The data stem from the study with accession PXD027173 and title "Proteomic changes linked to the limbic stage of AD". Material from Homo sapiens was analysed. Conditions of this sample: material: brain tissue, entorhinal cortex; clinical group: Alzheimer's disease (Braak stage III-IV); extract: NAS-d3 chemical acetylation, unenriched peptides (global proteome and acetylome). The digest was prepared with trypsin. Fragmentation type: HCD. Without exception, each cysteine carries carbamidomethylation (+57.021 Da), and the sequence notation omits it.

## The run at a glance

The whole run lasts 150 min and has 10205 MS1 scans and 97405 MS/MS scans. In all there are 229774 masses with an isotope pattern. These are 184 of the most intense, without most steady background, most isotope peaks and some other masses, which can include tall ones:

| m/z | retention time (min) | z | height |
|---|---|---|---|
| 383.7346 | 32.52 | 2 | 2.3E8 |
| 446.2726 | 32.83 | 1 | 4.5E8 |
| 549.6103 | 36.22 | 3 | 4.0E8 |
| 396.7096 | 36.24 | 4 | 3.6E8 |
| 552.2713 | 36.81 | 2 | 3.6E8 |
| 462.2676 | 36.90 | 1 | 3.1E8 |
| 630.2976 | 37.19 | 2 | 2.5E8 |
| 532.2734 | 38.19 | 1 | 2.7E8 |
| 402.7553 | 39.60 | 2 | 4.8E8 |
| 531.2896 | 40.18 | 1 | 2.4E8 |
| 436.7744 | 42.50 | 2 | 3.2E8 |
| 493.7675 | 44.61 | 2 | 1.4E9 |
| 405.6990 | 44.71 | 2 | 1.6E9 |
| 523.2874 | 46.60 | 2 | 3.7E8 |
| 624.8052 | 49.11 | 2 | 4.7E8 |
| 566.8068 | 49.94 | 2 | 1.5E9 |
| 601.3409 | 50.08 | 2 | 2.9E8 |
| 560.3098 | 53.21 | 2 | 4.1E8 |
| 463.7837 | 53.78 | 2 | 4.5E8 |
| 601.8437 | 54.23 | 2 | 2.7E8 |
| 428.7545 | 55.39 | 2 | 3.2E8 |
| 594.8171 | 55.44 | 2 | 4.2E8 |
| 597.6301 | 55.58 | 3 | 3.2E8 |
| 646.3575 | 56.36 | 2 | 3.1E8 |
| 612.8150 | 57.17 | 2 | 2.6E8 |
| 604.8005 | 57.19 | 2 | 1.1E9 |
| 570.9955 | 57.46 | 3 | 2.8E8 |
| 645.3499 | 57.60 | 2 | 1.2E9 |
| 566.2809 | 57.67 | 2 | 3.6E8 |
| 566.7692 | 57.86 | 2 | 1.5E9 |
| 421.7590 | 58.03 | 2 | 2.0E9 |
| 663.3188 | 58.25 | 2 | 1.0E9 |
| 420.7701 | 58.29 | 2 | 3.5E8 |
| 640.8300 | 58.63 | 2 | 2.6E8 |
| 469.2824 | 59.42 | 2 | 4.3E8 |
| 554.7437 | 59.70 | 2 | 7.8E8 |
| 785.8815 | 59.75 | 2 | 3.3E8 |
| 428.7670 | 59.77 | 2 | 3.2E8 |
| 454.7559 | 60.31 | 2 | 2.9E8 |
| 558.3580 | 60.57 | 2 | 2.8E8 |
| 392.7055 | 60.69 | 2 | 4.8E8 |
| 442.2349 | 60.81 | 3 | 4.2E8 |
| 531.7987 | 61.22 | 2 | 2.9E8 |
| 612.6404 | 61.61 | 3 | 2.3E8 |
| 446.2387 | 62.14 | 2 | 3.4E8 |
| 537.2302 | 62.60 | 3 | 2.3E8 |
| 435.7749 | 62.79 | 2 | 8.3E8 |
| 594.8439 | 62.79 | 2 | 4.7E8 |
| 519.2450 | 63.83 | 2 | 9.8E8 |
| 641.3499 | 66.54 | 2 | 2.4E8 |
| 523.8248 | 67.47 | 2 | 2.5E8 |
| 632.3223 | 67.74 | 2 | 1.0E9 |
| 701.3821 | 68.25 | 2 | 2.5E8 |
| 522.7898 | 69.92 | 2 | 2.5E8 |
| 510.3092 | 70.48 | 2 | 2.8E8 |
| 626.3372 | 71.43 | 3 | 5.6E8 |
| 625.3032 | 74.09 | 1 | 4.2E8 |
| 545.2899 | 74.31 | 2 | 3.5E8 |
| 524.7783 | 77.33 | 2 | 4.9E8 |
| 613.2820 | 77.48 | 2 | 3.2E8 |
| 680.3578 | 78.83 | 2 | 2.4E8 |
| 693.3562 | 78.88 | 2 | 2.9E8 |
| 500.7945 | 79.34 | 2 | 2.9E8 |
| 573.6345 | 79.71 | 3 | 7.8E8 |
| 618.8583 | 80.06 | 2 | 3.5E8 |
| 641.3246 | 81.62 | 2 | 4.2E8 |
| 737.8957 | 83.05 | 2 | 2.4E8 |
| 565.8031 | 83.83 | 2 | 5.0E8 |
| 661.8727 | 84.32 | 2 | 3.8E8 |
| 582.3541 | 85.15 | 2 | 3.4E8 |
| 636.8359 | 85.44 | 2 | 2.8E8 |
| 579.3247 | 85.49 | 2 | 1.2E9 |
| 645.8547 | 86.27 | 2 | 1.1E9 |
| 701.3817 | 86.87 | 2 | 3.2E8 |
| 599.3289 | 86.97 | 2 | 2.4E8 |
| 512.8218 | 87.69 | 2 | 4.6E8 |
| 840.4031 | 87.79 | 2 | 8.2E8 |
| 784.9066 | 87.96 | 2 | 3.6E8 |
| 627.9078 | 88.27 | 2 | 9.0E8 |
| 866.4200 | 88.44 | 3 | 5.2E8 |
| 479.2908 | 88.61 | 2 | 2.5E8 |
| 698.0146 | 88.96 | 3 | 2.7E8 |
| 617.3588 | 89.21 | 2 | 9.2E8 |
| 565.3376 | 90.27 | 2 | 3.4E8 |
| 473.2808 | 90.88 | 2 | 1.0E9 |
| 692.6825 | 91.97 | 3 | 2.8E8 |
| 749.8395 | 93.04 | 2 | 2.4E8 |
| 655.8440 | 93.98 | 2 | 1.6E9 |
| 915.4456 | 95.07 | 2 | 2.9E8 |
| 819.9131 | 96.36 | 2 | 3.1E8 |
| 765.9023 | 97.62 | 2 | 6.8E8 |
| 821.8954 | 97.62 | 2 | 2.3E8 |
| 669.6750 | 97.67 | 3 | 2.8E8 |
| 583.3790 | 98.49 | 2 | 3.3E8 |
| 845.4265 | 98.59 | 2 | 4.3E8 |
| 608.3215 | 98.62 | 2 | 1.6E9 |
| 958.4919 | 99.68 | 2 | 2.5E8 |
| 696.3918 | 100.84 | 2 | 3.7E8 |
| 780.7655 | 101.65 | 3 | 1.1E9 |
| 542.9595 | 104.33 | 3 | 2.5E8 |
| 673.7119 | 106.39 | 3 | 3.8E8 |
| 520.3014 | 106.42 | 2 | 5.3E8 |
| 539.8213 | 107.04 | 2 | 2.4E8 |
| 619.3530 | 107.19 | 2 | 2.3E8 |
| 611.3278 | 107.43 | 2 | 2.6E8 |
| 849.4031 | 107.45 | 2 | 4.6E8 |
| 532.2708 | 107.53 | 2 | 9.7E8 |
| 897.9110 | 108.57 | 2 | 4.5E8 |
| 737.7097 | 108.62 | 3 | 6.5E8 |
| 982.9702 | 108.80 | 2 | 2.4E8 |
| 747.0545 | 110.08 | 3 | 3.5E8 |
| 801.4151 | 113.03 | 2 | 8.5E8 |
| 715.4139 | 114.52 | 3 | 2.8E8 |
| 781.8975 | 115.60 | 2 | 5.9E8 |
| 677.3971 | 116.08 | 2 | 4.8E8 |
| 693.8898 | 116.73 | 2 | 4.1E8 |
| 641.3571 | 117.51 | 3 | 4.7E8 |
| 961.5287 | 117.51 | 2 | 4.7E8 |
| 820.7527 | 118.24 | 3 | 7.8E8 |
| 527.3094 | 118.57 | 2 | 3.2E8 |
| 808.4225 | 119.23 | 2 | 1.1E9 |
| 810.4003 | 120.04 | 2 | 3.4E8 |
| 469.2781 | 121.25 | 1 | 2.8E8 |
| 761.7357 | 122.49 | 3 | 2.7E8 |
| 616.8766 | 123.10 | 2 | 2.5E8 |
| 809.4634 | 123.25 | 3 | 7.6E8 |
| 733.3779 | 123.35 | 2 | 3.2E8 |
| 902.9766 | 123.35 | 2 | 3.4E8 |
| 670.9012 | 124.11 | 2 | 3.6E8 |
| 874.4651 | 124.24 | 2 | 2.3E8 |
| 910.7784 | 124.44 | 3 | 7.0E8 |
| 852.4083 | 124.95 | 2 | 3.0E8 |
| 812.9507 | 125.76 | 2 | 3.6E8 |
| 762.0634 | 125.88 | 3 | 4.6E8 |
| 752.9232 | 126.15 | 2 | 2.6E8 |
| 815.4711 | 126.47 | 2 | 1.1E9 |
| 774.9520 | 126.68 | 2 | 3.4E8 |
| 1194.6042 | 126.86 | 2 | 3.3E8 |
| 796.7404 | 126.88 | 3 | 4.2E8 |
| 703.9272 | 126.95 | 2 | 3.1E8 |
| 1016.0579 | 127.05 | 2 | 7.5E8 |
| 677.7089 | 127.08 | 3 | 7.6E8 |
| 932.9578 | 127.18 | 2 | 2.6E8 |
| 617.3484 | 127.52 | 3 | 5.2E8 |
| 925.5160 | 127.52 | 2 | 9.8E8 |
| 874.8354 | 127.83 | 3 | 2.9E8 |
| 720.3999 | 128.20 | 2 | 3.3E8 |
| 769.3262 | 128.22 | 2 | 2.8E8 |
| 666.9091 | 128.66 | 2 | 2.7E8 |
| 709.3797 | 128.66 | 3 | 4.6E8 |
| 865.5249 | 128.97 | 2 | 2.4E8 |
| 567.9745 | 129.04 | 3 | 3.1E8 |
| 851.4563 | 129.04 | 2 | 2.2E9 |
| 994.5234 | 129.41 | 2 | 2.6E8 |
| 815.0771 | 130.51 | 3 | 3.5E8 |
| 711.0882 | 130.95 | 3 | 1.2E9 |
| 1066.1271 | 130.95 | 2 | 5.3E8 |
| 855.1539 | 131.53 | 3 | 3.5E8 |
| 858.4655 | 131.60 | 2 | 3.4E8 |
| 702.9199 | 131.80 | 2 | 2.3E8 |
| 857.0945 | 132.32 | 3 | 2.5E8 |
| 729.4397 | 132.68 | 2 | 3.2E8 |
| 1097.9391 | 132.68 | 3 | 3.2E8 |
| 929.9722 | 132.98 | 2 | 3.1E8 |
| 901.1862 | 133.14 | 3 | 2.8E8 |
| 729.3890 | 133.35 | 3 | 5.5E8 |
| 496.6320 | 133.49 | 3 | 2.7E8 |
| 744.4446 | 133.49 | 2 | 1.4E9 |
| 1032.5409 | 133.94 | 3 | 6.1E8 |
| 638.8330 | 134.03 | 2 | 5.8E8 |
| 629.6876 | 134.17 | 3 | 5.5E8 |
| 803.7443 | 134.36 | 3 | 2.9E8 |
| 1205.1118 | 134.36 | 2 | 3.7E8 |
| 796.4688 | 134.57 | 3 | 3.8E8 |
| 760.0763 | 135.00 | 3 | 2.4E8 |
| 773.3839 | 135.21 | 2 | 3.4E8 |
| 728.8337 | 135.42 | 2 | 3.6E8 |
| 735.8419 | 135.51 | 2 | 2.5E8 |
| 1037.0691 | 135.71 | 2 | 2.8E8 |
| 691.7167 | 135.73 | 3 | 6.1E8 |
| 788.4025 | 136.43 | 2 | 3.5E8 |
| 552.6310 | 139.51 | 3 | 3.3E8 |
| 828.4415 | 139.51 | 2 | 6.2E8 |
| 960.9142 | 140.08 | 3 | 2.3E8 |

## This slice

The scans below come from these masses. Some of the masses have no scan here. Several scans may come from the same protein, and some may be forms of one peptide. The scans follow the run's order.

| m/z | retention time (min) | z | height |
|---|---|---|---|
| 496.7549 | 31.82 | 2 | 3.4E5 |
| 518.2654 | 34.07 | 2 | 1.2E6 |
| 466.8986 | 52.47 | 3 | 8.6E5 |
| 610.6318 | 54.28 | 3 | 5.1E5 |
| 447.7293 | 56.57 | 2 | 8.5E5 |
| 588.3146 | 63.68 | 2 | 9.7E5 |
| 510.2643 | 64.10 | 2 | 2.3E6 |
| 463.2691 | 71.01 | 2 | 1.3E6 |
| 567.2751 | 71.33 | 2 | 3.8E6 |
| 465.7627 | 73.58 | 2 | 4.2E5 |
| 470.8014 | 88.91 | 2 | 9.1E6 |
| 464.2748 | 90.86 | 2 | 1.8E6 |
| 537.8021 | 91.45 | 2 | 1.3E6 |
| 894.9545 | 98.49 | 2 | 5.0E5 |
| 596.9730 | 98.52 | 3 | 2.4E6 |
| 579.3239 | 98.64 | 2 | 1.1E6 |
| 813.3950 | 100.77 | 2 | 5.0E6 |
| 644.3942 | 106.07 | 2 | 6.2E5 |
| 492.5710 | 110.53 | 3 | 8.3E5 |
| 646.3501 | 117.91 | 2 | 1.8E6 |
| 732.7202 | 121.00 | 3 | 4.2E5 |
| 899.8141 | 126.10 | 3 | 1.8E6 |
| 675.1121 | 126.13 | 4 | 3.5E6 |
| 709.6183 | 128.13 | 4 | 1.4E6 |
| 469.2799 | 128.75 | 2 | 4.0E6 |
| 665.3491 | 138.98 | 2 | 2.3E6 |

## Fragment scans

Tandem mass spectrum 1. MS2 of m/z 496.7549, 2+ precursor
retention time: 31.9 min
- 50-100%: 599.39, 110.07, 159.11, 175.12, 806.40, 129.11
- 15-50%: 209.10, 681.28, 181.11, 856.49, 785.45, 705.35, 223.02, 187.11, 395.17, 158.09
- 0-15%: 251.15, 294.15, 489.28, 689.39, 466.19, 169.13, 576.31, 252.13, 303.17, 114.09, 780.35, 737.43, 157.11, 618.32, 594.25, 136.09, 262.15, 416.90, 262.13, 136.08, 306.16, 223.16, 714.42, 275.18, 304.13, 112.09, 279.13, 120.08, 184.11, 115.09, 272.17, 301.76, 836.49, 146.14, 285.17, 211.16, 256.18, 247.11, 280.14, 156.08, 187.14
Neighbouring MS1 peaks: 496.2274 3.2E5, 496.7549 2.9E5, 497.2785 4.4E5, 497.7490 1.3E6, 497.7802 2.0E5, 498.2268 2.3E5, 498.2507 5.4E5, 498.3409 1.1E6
Rank 1: SVTSENLSR (99%)
Protein: Microtubule-associated protein RP/EB family member 3 (MAPRE3, Q9UPY8)
Ion assignments:
- imm R-NH3, 112.09
- y1-H2O, 157.11
- y1-NH3, 158.09
- a2, 159.11
- y1, 175.12
- b2, 187.11
- y2, 262.15
- y4, 489.28
- y5, 618.32
- y6, 705.35
- y7, 806.40

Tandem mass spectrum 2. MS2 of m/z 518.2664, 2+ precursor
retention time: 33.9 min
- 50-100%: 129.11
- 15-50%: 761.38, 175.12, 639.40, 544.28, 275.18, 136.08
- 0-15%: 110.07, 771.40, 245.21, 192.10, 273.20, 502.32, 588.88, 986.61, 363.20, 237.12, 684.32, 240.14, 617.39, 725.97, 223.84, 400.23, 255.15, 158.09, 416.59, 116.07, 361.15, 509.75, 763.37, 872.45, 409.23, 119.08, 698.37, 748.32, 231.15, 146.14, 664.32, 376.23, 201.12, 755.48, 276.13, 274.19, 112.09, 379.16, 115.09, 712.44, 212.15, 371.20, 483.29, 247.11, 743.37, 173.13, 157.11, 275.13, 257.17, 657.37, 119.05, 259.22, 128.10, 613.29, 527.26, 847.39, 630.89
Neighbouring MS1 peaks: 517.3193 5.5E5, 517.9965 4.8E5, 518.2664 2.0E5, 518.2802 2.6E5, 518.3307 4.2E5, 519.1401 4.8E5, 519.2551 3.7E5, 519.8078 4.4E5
Rank 1: YTNLPQGSR (99%)
Protein: Solute carrier family 12 member 5 (SLC12A5, Q9H2X9)
Ion assignments:
- imm R-NH3, 112.09
- imm Y, 136.08
- y1-H2O, 157.11
- y1-NH3, 158.09
- y1, 175.12
- a2, 237.12
- b2-H2O, 247.11
- b3-H2O, 361.15
- b3, 379.16
- p-NH3++, 509.75
- y5-NH3, 527.26
- y5, 544.28
- y6, 657.37
- y7, 771.40
- y8, 872.45

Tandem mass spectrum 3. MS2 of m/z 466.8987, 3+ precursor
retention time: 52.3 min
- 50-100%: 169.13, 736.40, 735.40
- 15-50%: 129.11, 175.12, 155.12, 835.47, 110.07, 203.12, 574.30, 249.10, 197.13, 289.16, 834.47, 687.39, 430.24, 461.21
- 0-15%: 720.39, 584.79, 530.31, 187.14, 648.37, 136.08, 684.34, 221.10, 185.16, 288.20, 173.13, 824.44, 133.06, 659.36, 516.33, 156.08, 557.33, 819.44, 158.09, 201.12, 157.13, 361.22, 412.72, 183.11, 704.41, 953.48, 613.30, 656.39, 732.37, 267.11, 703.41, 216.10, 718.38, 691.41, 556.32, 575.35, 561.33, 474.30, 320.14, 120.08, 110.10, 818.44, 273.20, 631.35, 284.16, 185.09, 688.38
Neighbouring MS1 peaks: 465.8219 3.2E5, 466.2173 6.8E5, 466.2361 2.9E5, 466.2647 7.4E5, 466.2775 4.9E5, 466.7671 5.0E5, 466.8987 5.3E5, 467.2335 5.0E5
Rank 1: VMSQEHLLGDGGR (99%)
Protein: Protein shisa-7 (SHISA7, A6NL88)
Ion assignments:
- imm H, 110.07
- y1-NH3, 158.09
- y1, 175.12
- a2, 203.12
- y3, 289.16
- y8++, 412.72
- y5, 461.21
- y6, 574.30
- y11++, 584.79
- y8, 824.44
- y9, 953.48

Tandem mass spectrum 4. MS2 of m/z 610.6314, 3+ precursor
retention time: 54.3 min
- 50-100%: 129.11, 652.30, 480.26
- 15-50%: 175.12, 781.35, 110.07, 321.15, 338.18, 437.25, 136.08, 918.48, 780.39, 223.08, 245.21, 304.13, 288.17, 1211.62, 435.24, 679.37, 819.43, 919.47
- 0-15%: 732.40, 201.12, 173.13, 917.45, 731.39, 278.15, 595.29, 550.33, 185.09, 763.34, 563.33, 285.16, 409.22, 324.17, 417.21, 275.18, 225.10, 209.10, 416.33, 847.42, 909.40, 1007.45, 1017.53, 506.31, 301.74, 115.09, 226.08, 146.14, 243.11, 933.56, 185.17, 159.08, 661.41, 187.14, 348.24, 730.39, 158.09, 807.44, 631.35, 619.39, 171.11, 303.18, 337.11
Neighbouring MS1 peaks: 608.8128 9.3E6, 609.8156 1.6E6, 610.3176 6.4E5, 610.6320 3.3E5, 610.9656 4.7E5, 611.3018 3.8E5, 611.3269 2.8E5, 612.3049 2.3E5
Rank 1: ISHVLEQNQEGDAAYR (99%)
Protein: Methylglutaconyl-CoA hydratase, mitochondrial (AUH, Q13825)
Ion assignments:
- imm H, 110.07
- imm Y, 136.08
- y1-NH3, 158.09
- a2, 173.13
- y1, 175.12
- b2, 201.12
- internal SH, 225.10
- internal QN, 243.11
- y2-NH3, 321.15
- internal SHV, 324.17
- b3, 338.18
- y3, 409.22
- b4, 437.25
- y4, 480.26
- b5, 550.33
- y5, 595.29
- y6, 652.30
- b6, 679.37
- y7-H2O, 763.34
- y7, 781.35
- b7, 807.44
- y8, 909.40

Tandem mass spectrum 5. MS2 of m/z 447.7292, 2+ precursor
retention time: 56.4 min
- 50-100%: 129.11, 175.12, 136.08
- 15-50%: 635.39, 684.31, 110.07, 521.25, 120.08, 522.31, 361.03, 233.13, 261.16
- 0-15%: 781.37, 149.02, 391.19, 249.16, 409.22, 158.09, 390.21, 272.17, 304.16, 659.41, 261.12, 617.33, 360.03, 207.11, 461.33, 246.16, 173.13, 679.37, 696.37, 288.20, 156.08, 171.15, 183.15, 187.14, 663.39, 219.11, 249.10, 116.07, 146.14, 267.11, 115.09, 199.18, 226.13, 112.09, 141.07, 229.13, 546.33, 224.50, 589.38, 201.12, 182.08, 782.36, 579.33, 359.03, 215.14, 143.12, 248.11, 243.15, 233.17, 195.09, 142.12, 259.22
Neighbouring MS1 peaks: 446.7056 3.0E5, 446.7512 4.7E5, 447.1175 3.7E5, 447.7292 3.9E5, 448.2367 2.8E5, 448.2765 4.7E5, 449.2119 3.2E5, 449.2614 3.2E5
Rank 1: IPYMTGGR (98%)
Protein: Metabotropic glycine receptor (GPR158, Q5T848)
Ion assignments:
- imm R-NH3, 112.09
- imm Y, 136.08
- y1-NH3, 158.09
- y1, 175.12
- a2, 183.15
- y4, 390.21
- y7++, 391.19
- y5, 521.25
- y6, 684.31
- y7, 781.37

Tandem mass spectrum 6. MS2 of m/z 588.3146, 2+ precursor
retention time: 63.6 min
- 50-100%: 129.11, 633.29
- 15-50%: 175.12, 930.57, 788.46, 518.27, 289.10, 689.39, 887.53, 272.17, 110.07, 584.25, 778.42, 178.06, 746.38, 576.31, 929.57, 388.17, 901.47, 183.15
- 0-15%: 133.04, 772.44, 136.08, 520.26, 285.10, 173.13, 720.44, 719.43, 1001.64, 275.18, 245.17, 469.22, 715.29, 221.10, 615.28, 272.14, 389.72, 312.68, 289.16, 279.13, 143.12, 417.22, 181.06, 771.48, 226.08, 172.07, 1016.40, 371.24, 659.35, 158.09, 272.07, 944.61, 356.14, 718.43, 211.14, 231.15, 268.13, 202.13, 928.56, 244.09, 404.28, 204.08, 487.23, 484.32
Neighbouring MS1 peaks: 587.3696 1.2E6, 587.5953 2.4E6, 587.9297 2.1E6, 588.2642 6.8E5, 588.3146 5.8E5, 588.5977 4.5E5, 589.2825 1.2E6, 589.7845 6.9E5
Rank 1: CQVVISSNLR (98%)
Protein: Solute carrier family 12 member 5 (SLC12A5, Q9H2X9)
Ion assignments:
- a1, 133.04
- y1-NH3, 158.09
- y1, 175.12
- b2-NH3, 272.07
- b2, 289.10
- b3, 388.17
- b4-H2O, 469.22
- b4, 487.23
- y5, 576.31
- y6, 689.39
- y7, 788.46
- y8, 887.53

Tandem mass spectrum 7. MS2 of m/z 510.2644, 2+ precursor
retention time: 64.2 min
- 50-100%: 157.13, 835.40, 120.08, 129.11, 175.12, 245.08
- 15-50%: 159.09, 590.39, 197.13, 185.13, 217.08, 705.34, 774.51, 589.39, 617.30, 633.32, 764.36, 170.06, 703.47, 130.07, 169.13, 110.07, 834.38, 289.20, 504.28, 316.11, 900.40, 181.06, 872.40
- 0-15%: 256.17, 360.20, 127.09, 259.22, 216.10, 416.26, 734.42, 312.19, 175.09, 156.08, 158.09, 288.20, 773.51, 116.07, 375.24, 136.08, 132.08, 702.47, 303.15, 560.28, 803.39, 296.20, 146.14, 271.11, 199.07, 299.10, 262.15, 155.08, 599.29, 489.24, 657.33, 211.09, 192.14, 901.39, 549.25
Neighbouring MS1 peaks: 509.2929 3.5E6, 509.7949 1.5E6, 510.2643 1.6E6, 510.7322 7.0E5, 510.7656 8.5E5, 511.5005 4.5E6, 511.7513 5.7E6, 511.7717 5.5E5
Rank 1: AIAMEEISR (99%)
Protein: Short-chain specific acyl-CoA dehydrogenase, mitochondrial (ACADS, P16219)
Ion assignments:
- a2, 157.13
- y1-NH3, 158.09
- y1, 175.12
- b2, 185.13
- b3, 256.17
- y2, 262.15
- y3, 375.24
- y4, 504.28
- y5, 633.32
- y6, 764.36
- y7, 835.40

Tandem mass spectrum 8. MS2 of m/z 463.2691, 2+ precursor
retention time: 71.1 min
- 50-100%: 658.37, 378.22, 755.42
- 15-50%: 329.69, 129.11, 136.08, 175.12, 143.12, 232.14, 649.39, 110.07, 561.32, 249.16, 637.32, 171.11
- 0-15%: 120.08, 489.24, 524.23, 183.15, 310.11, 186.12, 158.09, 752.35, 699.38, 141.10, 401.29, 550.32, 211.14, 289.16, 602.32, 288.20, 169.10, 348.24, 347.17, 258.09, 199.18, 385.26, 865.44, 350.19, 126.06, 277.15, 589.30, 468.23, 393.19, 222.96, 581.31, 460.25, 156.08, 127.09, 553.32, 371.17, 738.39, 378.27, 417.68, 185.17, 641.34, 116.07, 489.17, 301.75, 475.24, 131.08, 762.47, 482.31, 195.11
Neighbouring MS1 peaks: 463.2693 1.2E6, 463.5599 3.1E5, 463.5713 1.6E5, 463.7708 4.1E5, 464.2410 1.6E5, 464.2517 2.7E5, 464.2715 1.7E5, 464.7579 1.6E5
Rank 1: VAPPCILR (99%)
Protein: Microtubule-associated protein RP/EB family member 3 (MAPRE3, Q9UPY8)
Ion assignments:
- internal AP-CO, 141.10
- a2, 143.12
- y1-NH3, 158.09
- internal AP, 169.10
- b2, 171.11
- y1, 175.12
- internal PP, 195.11
- internal PC, 258.09
- y2, 288.20
- y5++, 329.69
- internal PCI, 371.17
- y6++, 378.22
- y3, 401.29
- internal PPCI, 468.23
- y4, 561.32
- internal PPCIL, 581.31
- y5-NH3, 641.34
- y5, 658.37
- y6, 755.42

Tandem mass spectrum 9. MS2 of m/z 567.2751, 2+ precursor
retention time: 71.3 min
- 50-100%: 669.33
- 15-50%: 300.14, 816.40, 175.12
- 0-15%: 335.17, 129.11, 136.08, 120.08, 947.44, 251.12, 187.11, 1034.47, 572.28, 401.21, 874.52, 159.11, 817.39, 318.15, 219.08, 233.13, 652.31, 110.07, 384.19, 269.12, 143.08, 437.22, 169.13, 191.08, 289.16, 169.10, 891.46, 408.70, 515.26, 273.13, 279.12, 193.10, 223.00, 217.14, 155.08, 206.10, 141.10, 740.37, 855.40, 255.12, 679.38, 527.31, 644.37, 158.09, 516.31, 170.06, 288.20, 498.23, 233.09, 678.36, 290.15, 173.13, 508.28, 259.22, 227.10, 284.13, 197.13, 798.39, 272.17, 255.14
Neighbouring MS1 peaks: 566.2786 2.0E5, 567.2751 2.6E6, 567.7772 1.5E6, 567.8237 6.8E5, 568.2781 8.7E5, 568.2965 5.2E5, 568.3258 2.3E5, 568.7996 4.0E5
Rank 1: VSMFPGNPER (99%)
Protein: Solute carrier family 12 member 5 (SLC12A5, Q9H2X9)
Ion assignments:
- imm F, 120.08
- internal PG, 155.08
- y1-NH3, 158.09
- a2, 159.11
- b2-H2O, 169.10
- y1, 175.12
- b2, 187.11
- internal SM-CO, 191.08
- internal SM, 219.08
- internal PE, 227.10
- internal MF-CO, 251.12
- internal PGN, 269.12
- internal MF, 279.12
- a3, 290.15
- b3-H2O, 300.14
- b3, 318.15
- y6++, 335.17
- y3-NH3, 384.19
- y3, 401.21
- y7++, 408.70
- y4-NH3, 498.23
- y4, 515.26
- y5, 572.28
- y6-NH3, 652.31
- y6, 669.33
- y7-H2O, 798.39
- y7, 816.40
- y8, 947.44
- y9, 1034.47

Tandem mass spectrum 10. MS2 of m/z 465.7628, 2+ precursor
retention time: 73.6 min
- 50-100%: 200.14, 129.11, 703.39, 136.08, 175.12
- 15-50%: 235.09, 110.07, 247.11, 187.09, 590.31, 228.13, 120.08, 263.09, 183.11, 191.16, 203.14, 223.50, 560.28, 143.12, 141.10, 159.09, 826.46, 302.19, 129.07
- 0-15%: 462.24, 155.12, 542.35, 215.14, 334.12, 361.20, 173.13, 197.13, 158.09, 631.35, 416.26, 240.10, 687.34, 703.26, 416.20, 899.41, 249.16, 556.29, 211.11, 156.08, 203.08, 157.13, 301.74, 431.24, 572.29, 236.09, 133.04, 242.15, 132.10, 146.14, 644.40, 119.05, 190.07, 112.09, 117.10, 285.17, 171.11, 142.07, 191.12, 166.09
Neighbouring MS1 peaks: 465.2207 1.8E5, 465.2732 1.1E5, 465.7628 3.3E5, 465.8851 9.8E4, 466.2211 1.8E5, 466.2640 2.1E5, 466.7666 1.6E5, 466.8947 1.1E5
Rank 1: NIIQTWR (99%)
Protein: Glycine--tRNA ligase (GARS1, P41250)
Ion assignments:
- imm R-NH3, 112.09
- y1-NH3, 158.09
- imm W, 159.09
- y1, 175.12
- a2, 200.14
- b2-NH3, 211.11
- b2, 228.13
- y2, 361.20
- y3, 462.24
- y4-H2O, 572.29
- y4, 590.31
- y5, 703.39

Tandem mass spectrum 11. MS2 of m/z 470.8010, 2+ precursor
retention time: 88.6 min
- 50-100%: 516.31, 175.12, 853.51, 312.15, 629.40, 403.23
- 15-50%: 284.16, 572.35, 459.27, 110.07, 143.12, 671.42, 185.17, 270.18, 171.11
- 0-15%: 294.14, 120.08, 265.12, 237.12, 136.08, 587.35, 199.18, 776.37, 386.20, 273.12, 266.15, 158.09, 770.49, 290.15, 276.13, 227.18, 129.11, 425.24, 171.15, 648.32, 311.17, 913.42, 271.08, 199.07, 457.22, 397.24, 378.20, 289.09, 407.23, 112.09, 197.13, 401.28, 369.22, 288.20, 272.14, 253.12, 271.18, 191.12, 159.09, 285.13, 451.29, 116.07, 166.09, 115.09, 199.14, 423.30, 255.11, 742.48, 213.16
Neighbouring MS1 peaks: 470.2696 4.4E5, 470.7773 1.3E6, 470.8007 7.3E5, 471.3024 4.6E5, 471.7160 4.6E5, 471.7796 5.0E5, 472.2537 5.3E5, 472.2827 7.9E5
Rank 1: GIVVLGINR (99%)
Protein: Methylglutaconyl-CoA hydratase, mitochondrial (AUH, Q13825)
Ion assignments:
- imm R-NH3, 112.09
- a2, 143.12
- y1-NH3, 158.09
- b2, 171.11
- y1, 175.12
- b3, 270.18
- y2-NH3, 272.14
- y4, 459.27
- y5, 572.35
- y6, 671.42
- y7, 770.49

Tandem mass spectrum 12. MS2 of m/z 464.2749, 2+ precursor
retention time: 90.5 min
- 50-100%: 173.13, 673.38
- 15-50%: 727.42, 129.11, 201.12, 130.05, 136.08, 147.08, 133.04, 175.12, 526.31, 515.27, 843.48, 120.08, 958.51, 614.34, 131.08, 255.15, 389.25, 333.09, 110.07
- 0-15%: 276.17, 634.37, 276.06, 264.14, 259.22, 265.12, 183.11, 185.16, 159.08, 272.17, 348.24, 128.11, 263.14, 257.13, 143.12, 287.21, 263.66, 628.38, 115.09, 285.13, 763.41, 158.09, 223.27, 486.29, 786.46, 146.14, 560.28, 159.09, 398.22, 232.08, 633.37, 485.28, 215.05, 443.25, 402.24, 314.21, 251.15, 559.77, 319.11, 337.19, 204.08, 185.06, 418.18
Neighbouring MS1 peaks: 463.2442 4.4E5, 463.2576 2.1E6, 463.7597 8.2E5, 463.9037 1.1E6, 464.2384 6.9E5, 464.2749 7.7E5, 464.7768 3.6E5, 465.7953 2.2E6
Rank 1: TVLVGWPR (98%)
Protein: Solute carrier family 12 member 5 (SLC12A5, Q9H2X9)
Ion assignments:
- y1-NH3, 158.09
- imm W, 159.09
- a2, 173.13
- y1, 175.12
- b2-H2O, 183.11
- b2, 201.12
- y2-NH3, 255.15
- y2, 272.17
- b3, 314.21
- y4, 515.27
- y5, 614.34
- y6, 727.42

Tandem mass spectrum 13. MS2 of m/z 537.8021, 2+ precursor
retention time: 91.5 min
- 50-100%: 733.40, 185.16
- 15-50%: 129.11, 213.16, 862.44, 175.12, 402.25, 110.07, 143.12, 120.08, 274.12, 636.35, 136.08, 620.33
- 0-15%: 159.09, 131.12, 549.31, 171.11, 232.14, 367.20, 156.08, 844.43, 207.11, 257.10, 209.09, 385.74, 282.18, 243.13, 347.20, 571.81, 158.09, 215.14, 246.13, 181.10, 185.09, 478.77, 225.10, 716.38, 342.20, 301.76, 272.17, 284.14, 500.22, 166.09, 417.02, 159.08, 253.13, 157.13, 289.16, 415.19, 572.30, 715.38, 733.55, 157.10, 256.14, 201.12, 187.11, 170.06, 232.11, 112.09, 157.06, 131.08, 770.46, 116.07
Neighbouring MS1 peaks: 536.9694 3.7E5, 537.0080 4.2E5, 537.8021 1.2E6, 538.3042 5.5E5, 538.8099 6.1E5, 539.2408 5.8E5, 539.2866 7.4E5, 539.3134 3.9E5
Rank 1: VIEPSFGLGR (99%)
Protein: Glycine--tRNA ligase (GARS1, P41250)
Ion assignments:
- imm R-NH3, 112.09
- imm F, 120.08
- internal GL-CO, 143.12
- internal PS-CO, 157.10
- y1-NH3, 158.09
- internal GL, 171.11
- y1, 175.12
- internal PS, 185.09
- a2, 185.16
- b2, 213.16
- internal IE-CO, 215.14
- y2, 232.14
- internal IE, 243.13
- b3, 342.20
- y7++, 367.20
- y4, 402.25
- y5, 549.31
- y6, 636.35
- y7-H2O, 715.38
- y7-NH3, 716.38
- y7, 733.40
- y8-H2O, 844.43
- y8, 862.44

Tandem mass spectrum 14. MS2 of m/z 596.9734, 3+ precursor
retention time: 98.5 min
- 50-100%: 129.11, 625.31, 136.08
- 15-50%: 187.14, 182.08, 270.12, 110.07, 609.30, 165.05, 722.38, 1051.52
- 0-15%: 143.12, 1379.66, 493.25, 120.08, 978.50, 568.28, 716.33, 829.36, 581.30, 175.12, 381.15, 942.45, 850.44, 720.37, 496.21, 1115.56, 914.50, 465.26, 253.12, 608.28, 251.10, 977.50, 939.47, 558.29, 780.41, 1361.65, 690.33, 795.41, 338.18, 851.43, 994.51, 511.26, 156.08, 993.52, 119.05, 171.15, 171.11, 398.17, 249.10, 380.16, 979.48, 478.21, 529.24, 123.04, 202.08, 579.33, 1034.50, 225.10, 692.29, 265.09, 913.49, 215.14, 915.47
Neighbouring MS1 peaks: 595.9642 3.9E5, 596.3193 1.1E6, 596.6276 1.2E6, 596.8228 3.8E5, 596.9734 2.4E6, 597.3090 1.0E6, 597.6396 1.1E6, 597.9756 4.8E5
Rank 1: DGVSHLIQSGGLGGLQHN (99%)
Protein: Solute carrier family 12 member 5 (SLC12A5, Q9H2X9)
Ion assignments:
- imm H, 110.07
- internal SGG, 202.08
- y2, 270.12
- internal SHL, 338.18
- y3-H2O, 380.16
- y3-NH3, 381.15
- y3, 398.17
- b5-H2O, 478.21
- y4-H2O, 493.25
- b5, 496.21
- y4, 511.26
- y5, 568.28
- a6, 581.30
- y6-NH3, 608.28
- b6, 609.30
- y6, 625.31
- b7, 722.38
- y8, 795.41
- b8, 850.44
- y10, 939.47
- b11-NH3, 1034.50
- b11, 1051.52

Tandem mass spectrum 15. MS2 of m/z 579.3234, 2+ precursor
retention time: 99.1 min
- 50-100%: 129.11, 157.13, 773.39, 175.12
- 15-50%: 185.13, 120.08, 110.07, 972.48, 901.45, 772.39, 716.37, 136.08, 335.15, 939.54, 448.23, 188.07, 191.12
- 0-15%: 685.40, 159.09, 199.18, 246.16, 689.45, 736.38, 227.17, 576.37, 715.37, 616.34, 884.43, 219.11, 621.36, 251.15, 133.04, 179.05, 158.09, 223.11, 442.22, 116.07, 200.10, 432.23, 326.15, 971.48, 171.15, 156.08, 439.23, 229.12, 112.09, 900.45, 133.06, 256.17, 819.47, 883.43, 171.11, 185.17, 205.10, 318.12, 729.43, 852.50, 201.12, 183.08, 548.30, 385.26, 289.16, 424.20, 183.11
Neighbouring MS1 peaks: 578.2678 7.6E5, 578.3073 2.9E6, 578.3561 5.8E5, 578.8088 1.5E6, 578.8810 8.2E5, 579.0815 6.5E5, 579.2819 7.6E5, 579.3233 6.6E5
Rank 1: not identified

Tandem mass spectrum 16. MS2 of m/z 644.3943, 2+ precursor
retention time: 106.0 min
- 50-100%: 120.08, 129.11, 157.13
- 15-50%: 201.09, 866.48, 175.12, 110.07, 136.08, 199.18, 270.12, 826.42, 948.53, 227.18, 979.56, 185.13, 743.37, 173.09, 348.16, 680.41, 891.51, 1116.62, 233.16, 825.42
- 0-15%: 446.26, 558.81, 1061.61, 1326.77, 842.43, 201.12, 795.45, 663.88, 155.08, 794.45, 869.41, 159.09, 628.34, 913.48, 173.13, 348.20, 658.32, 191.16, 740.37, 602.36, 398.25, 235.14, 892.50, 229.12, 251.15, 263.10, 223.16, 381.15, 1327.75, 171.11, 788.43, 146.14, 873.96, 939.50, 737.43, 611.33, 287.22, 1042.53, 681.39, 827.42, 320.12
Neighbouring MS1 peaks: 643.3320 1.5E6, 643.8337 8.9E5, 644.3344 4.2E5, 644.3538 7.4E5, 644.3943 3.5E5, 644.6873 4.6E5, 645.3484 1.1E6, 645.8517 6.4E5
Rank 1: LLLGPGGPPTPLR (99%)
Protein: Protein shisa-7 (SHISA7, A6NL88)
Ion assignments:
- y1, 175.12
- a2, 199.18
- b2, 227.18
- y9++, 446.26
- y6, 680.41
- y7, 737.43
- y8, 794.45
- y9, 891.51
- y10, 948.53
- y11, 1061.61

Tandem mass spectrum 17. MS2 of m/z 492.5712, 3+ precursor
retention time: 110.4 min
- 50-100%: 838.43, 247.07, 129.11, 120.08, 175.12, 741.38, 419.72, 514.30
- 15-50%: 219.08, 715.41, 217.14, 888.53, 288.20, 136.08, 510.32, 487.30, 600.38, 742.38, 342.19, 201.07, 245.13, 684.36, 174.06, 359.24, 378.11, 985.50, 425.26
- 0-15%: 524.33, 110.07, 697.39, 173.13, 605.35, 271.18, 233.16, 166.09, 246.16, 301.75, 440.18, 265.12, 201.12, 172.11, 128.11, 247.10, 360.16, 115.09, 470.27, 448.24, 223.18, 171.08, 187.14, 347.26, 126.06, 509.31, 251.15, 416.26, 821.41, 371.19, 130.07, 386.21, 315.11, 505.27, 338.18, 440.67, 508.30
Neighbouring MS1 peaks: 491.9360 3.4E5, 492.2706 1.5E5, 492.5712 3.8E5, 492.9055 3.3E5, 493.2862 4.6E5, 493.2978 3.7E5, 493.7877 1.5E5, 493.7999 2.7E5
Rank 1: MDMLFPGCVHLR (99%)
Protein: Microtubule-associated protein RP/EB family member 3 (MAPRE3, Q9UPY8)
Ion assignments:
- imm H, 110.07
- imm F, 120.08
- y1, 175.12
- internal ML-CO, 217.14
- a2, 219.08
- internal ML, 245.13
- b2, 247.07
- internal HL, 251.15
- y2, 288.20
- internal PGC, 315.11
- internal DML, 360.16
- y6++, 371.19
- b3, 378.11
- y7++, 419.72
- y3, 425.26
- y4, 524.33
- y5, 684.36
- y6, 741.38
- y7-NH3, 821.41
- y7, 838.43
- y8, 985.50

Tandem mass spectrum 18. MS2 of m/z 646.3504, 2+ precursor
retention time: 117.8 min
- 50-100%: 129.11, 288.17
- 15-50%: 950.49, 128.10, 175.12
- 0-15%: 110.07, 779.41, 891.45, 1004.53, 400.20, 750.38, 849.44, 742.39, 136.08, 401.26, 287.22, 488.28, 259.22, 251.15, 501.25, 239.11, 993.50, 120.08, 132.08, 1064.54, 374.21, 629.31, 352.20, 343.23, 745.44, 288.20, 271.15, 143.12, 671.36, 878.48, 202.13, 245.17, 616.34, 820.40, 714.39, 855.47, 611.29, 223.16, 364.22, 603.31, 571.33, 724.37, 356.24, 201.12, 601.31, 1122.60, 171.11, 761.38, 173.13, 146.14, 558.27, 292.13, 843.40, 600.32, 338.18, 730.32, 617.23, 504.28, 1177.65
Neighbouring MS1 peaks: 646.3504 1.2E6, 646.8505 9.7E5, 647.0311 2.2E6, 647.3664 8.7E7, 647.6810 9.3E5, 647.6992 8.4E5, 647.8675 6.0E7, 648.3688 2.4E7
Rank 1: ELVVTFDAELR (80%); another sequence or form (20%)
Protein: Cilia- and flagella-associated protein 44 (CFAP44, Q96MT7), if the peptide is right
Ion assignments:
- imm F, 120.08
- y1, 175.12
- y2, 288.20
- y4, 488.28
- y5, 603.31
- y6, 750.38
- y8, 950.49

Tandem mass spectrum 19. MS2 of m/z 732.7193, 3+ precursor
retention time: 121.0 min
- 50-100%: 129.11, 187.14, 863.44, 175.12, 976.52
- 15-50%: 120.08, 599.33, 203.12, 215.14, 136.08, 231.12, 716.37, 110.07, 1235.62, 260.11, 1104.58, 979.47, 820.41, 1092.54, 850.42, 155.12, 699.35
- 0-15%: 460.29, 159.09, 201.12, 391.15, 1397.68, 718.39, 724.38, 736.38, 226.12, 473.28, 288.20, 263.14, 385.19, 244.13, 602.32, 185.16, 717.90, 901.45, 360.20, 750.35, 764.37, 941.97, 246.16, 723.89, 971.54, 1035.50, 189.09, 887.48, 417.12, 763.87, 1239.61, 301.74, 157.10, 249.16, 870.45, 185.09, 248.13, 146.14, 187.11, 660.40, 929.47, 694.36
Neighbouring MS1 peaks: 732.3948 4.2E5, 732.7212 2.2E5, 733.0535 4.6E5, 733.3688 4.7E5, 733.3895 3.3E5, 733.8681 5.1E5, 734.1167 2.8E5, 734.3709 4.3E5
Rank 1: TIVGSVLEGTFLENHPQAQR (99%)
Protein: Solute carrier family 12 member 5 (SLC12A5, Q9H2X9)
Ion assignments:
- imm H, 110.07
- imm F, 120.08
- y1, 175.12
- a2, 187.14
- b2, 215.14
- internal VGS-H2O, 226.12
- internal VGS, 244.13
- y5, 599.33
- y12++, 699.35
- y6, 736.38
- y13++, 763.87
- y13++ M+1, 764.37
- y14++, 820.41
- y7, 850.42
- y17++, 941.97
- y8, 979.47
- y9, 1092.54
- b11, 1104.58
- y10, 1239.61
- y12, 1397.68

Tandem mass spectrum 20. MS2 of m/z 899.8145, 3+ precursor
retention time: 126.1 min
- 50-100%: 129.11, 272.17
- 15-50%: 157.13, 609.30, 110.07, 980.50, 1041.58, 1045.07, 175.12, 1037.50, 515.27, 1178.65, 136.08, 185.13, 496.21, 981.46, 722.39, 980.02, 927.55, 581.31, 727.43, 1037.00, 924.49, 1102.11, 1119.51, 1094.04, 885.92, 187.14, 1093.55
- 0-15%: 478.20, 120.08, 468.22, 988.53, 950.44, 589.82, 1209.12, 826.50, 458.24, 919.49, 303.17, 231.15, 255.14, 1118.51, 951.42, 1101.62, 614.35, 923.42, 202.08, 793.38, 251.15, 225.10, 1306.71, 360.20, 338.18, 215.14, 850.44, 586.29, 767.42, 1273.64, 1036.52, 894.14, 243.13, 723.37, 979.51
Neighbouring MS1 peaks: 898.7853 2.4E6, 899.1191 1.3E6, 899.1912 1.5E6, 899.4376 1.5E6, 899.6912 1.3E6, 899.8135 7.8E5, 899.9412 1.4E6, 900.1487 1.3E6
Against scan 14, the neutral mass is about 908.52 Da heavier. The peaks in common include scan 14's b5, b6, b7 and b8. Moved by the same mass: scan 14's y2 to 1178.65 (y10 here), y3 to 1306.71 (y11 here).
Rank 1: DGVSHLIQSGGLGGLQHNTVLVGWPR (99%)
Protein: Solute carrier family 12 member 5 (SLC12A5, Q9H2X9)
Ion assignments:
- imm H, 110.07
- y1, 175.12
- internal SGG, 202.08
- internal SH, 225.10
- internal HL, 251.15
- y2-NH3, 255.14
- y2, 272.17
- internal SHL, 338.18
- a5, 468.22
- b5-H2O, 478.20
- b5, 496.21
- y4, 515.27
- y10-NH3++, 581.31
- y10++, 589.82
- b6, 609.30
- y5, 614.35
- b7, 722.39
- y6, 727.43
- y14++, 767.42
- y7, 826.50
- b8, 850.44
- p-NH3+++, 894.14
- y18++, 924.49
- y8, 927.55
- y19-H2O++, 979.51
- y19-NH3++, 980.02
- y19++, 988.53
- y9, 1041.58
- y20++, 1045.07
- y21++, 1101.62
- y10, 1178.65
- y11, 1306.71

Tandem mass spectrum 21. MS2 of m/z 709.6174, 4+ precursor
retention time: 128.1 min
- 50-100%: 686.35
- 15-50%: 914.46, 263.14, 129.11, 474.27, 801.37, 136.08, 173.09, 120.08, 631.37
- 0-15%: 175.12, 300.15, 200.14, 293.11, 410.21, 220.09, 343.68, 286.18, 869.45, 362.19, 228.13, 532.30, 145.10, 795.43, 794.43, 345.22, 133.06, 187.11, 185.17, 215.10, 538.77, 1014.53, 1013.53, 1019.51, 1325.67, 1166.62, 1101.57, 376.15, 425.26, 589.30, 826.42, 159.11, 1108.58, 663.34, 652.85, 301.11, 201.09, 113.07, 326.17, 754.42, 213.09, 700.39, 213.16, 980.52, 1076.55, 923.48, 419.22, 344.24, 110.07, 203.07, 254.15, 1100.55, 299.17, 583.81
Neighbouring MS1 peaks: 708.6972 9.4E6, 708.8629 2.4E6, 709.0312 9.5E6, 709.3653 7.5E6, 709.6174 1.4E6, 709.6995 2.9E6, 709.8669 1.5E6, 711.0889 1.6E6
Rank 1: TALVDGQIFCLHGGLSPSIDTLDHIR (90%)
Protein: Serine/threonine-protein phosphatase 2A catalytic subunit alpha isoform (PPP2CA, P67775) (or a close relative)
Ion assignments:
- imm H, 110.07
- imm F, 120.08
- a2, 145.10
- b2, 173.09
- y1, 175.12
- b3, 286.18
- y3, 425.26
- y10++, 583.81
- y6, 754.42
- b16-H2O++, 826.42
- y7, 869.45
- y18++, 1019.51
- y10, 1166.62

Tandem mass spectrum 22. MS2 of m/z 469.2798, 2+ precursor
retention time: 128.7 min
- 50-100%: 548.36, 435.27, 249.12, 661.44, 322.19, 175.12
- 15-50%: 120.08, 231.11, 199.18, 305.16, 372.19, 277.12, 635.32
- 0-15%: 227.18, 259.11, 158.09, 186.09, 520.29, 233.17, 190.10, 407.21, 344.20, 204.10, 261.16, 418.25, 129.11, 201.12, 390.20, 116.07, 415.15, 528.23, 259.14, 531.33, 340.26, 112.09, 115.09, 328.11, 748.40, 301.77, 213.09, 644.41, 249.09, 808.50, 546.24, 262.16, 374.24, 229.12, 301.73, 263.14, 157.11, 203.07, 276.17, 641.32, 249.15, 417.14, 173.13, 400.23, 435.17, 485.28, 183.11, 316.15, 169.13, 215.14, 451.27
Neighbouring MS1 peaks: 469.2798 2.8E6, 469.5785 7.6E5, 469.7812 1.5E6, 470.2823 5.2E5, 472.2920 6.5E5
Rank 1: EFLLIFR (99%)
Protein: EF-hand domain-containing protein D2 (EFHD2, Q96C19)
Ion assignments:
- imm R-NH3, 112.09
- imm F, 120.08
- y1-H2O, 157.11
- y1-NH3, 158.09
- y1, 175.12
- internal LL-CO, 199.18
- internal LL, 227.18
- internal FL-CO, 233.17
- a2, 249.12
- b2-H2O, 259.11
- internal FL, 261.16
- b2, 277.12
- y2-NH3, 305.16
- y2, 322.19
- internal LLI, 340.26
- b3-H2O, 372.19
- internal FLL, 374.24
- b3, 390.20
- y3-NH3, 418.25
- y3, 435.27
- b4-H2O, 485.28
- y4-NH3, 531.33
- y4, 548.36
- y5-NH3, 644.41
- y5, 661.44
- y6, 808.50

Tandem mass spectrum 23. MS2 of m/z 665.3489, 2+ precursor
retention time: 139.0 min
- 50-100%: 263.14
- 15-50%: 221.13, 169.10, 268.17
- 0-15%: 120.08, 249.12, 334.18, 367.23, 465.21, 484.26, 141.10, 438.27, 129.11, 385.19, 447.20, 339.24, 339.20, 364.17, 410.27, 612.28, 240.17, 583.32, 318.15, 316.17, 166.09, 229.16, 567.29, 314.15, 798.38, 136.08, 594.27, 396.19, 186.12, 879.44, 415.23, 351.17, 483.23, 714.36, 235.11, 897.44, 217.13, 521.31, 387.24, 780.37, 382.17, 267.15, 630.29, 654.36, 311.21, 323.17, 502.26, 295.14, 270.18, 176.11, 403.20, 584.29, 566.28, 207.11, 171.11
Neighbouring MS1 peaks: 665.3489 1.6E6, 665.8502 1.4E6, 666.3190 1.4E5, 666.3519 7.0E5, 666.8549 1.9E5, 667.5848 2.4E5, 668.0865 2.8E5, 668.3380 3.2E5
Rank 1: TFFSFPAVVAPF (99%)
Protein: Glycine--tRNA ligase (GARS1, P41250)
Ion assignments:
- imm F, 120.08
- internal PA-CO, 141.10
- y1, 166.09
- internal PA, 169.10
- internal AV, 171.11
- internal FS-CO, 207.11
- a2, 221.13
- internal FS, 235.11
- b2, 249.12
- y2, 263.14
- internal FF-CO, 267.15
- internal PAV, 268.17
- internal AVV, 270.18
- internal FF, 295.14
- y3-H2O, 316.17
- y3, 334.18
- internal FFS-H2O, 364.17
- internal PAVV, 367.23
- internal FFS, 382.17
- b3, 396.19
- internal SFPA, 403.20
- y4-H2O, 415.23
- internal PAVVA, 438.27
- b4-H2O, 465.21
- b4, 483.23
- b5-H2O, 612.28
- b5, 630.29
- b7-H2O, 780.37
- b7, 798.38
- b8-H2O, 879.44
- b8, 897.44

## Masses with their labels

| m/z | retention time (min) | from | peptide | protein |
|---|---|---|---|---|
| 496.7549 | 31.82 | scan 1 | SVTSENLSR | MAPRE3 |
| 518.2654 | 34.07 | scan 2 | YTNLPQGSR | SLC12A5 |
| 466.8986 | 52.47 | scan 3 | VMSQEHLLGDGGR | SHISA7 |
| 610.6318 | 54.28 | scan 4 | ISHVLEQNQEGDAAYR | AUH |
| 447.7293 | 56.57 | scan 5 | IPYMTGGR | GPR158 |
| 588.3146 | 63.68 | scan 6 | CQVVISSNLR | SLC12A5 |
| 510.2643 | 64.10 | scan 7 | AIAMEEISR | ACADS |
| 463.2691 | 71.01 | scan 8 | VAPPCILR | MAPRE3 |
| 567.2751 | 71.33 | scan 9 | VSMFPGNPER | SLC12A5 |
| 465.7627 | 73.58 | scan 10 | NIIQTWR | GARS1 |
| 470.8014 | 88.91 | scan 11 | GIVVLGINR | AUH |
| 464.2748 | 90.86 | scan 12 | TVLVGWPR | SLC12A5 |
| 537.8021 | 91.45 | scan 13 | VIEPSFGLGR | GARS1 |
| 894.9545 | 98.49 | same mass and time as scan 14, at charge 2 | DGVSHLIQSGGLGGLQHN | SLC12A5 |
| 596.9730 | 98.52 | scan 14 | DGVSHLIQSGGLGGLQHN | SLC12A5 |
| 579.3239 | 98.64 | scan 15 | unknown | - |
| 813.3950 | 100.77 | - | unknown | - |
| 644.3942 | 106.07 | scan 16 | LLLGPGGPPTPLR | SHISA7 |
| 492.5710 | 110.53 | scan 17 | MDMLFPGCVHLR | MAPRE3 |
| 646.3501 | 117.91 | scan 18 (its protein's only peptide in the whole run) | ELVVTFDAELR (uncertain) | CFAP44, if the peptide is right (rests on one peptide) |
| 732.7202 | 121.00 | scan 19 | TIVGSVLEGTFLENHPQAQR | SLC12A5 |
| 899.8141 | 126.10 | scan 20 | DGVSHLIQSGGLGGLQHNTVLVGWPR | SLC12A5 |
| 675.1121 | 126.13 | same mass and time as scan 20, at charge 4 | DGVSHLIQSGGLGGLQHNTVLVGWPR | SLC12A5 |
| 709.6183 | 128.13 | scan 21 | TALVDGQIFCLHGGLSPSIDTLDHIR | PPP2CA (or a close relative) |
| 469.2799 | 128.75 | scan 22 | EFLLIFR | EFHD2 |
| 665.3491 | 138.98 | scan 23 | TFFSFPAVVAPF | GARS1 |

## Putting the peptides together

- Scans 1, 8 and 17: 3 peptides of Microtubule-associated protein RP/EB family member 3 (MAPRE3, Q9UPY8). These scans cover residues 9-17, 48-59 and 178-185 of its 281 residues.
- Scans 2, 6, 9, 12, 14, 19 and 20: 7 peptides of Solute carrier family 12 member 5 (SLC12A5, Q9H2X9). These scans cover residues 91-99, 728-747, 765-800 and 834-843 of its 1139 residues.
- Scans 3 and 16: 2 peptides of Protein shisa-7 (SHISA7, A6NL88). These scans cover residues 383-395 and 454-466 of its 538 residues.
- Scans 4 and 11: 2 peptides of Methylglutaconyl-CoA hydratase, mitochondrial (AUH, Q13825). These scans cover residues 88-96 and 254-269 of its 339 residues.
- Scans 10, 13 and 23: 3 peptides of Glycine--tRNA ligase (GARS1, P41250). These scans cover residues 160-166, 574-583 and 603-614 of its 739 residues.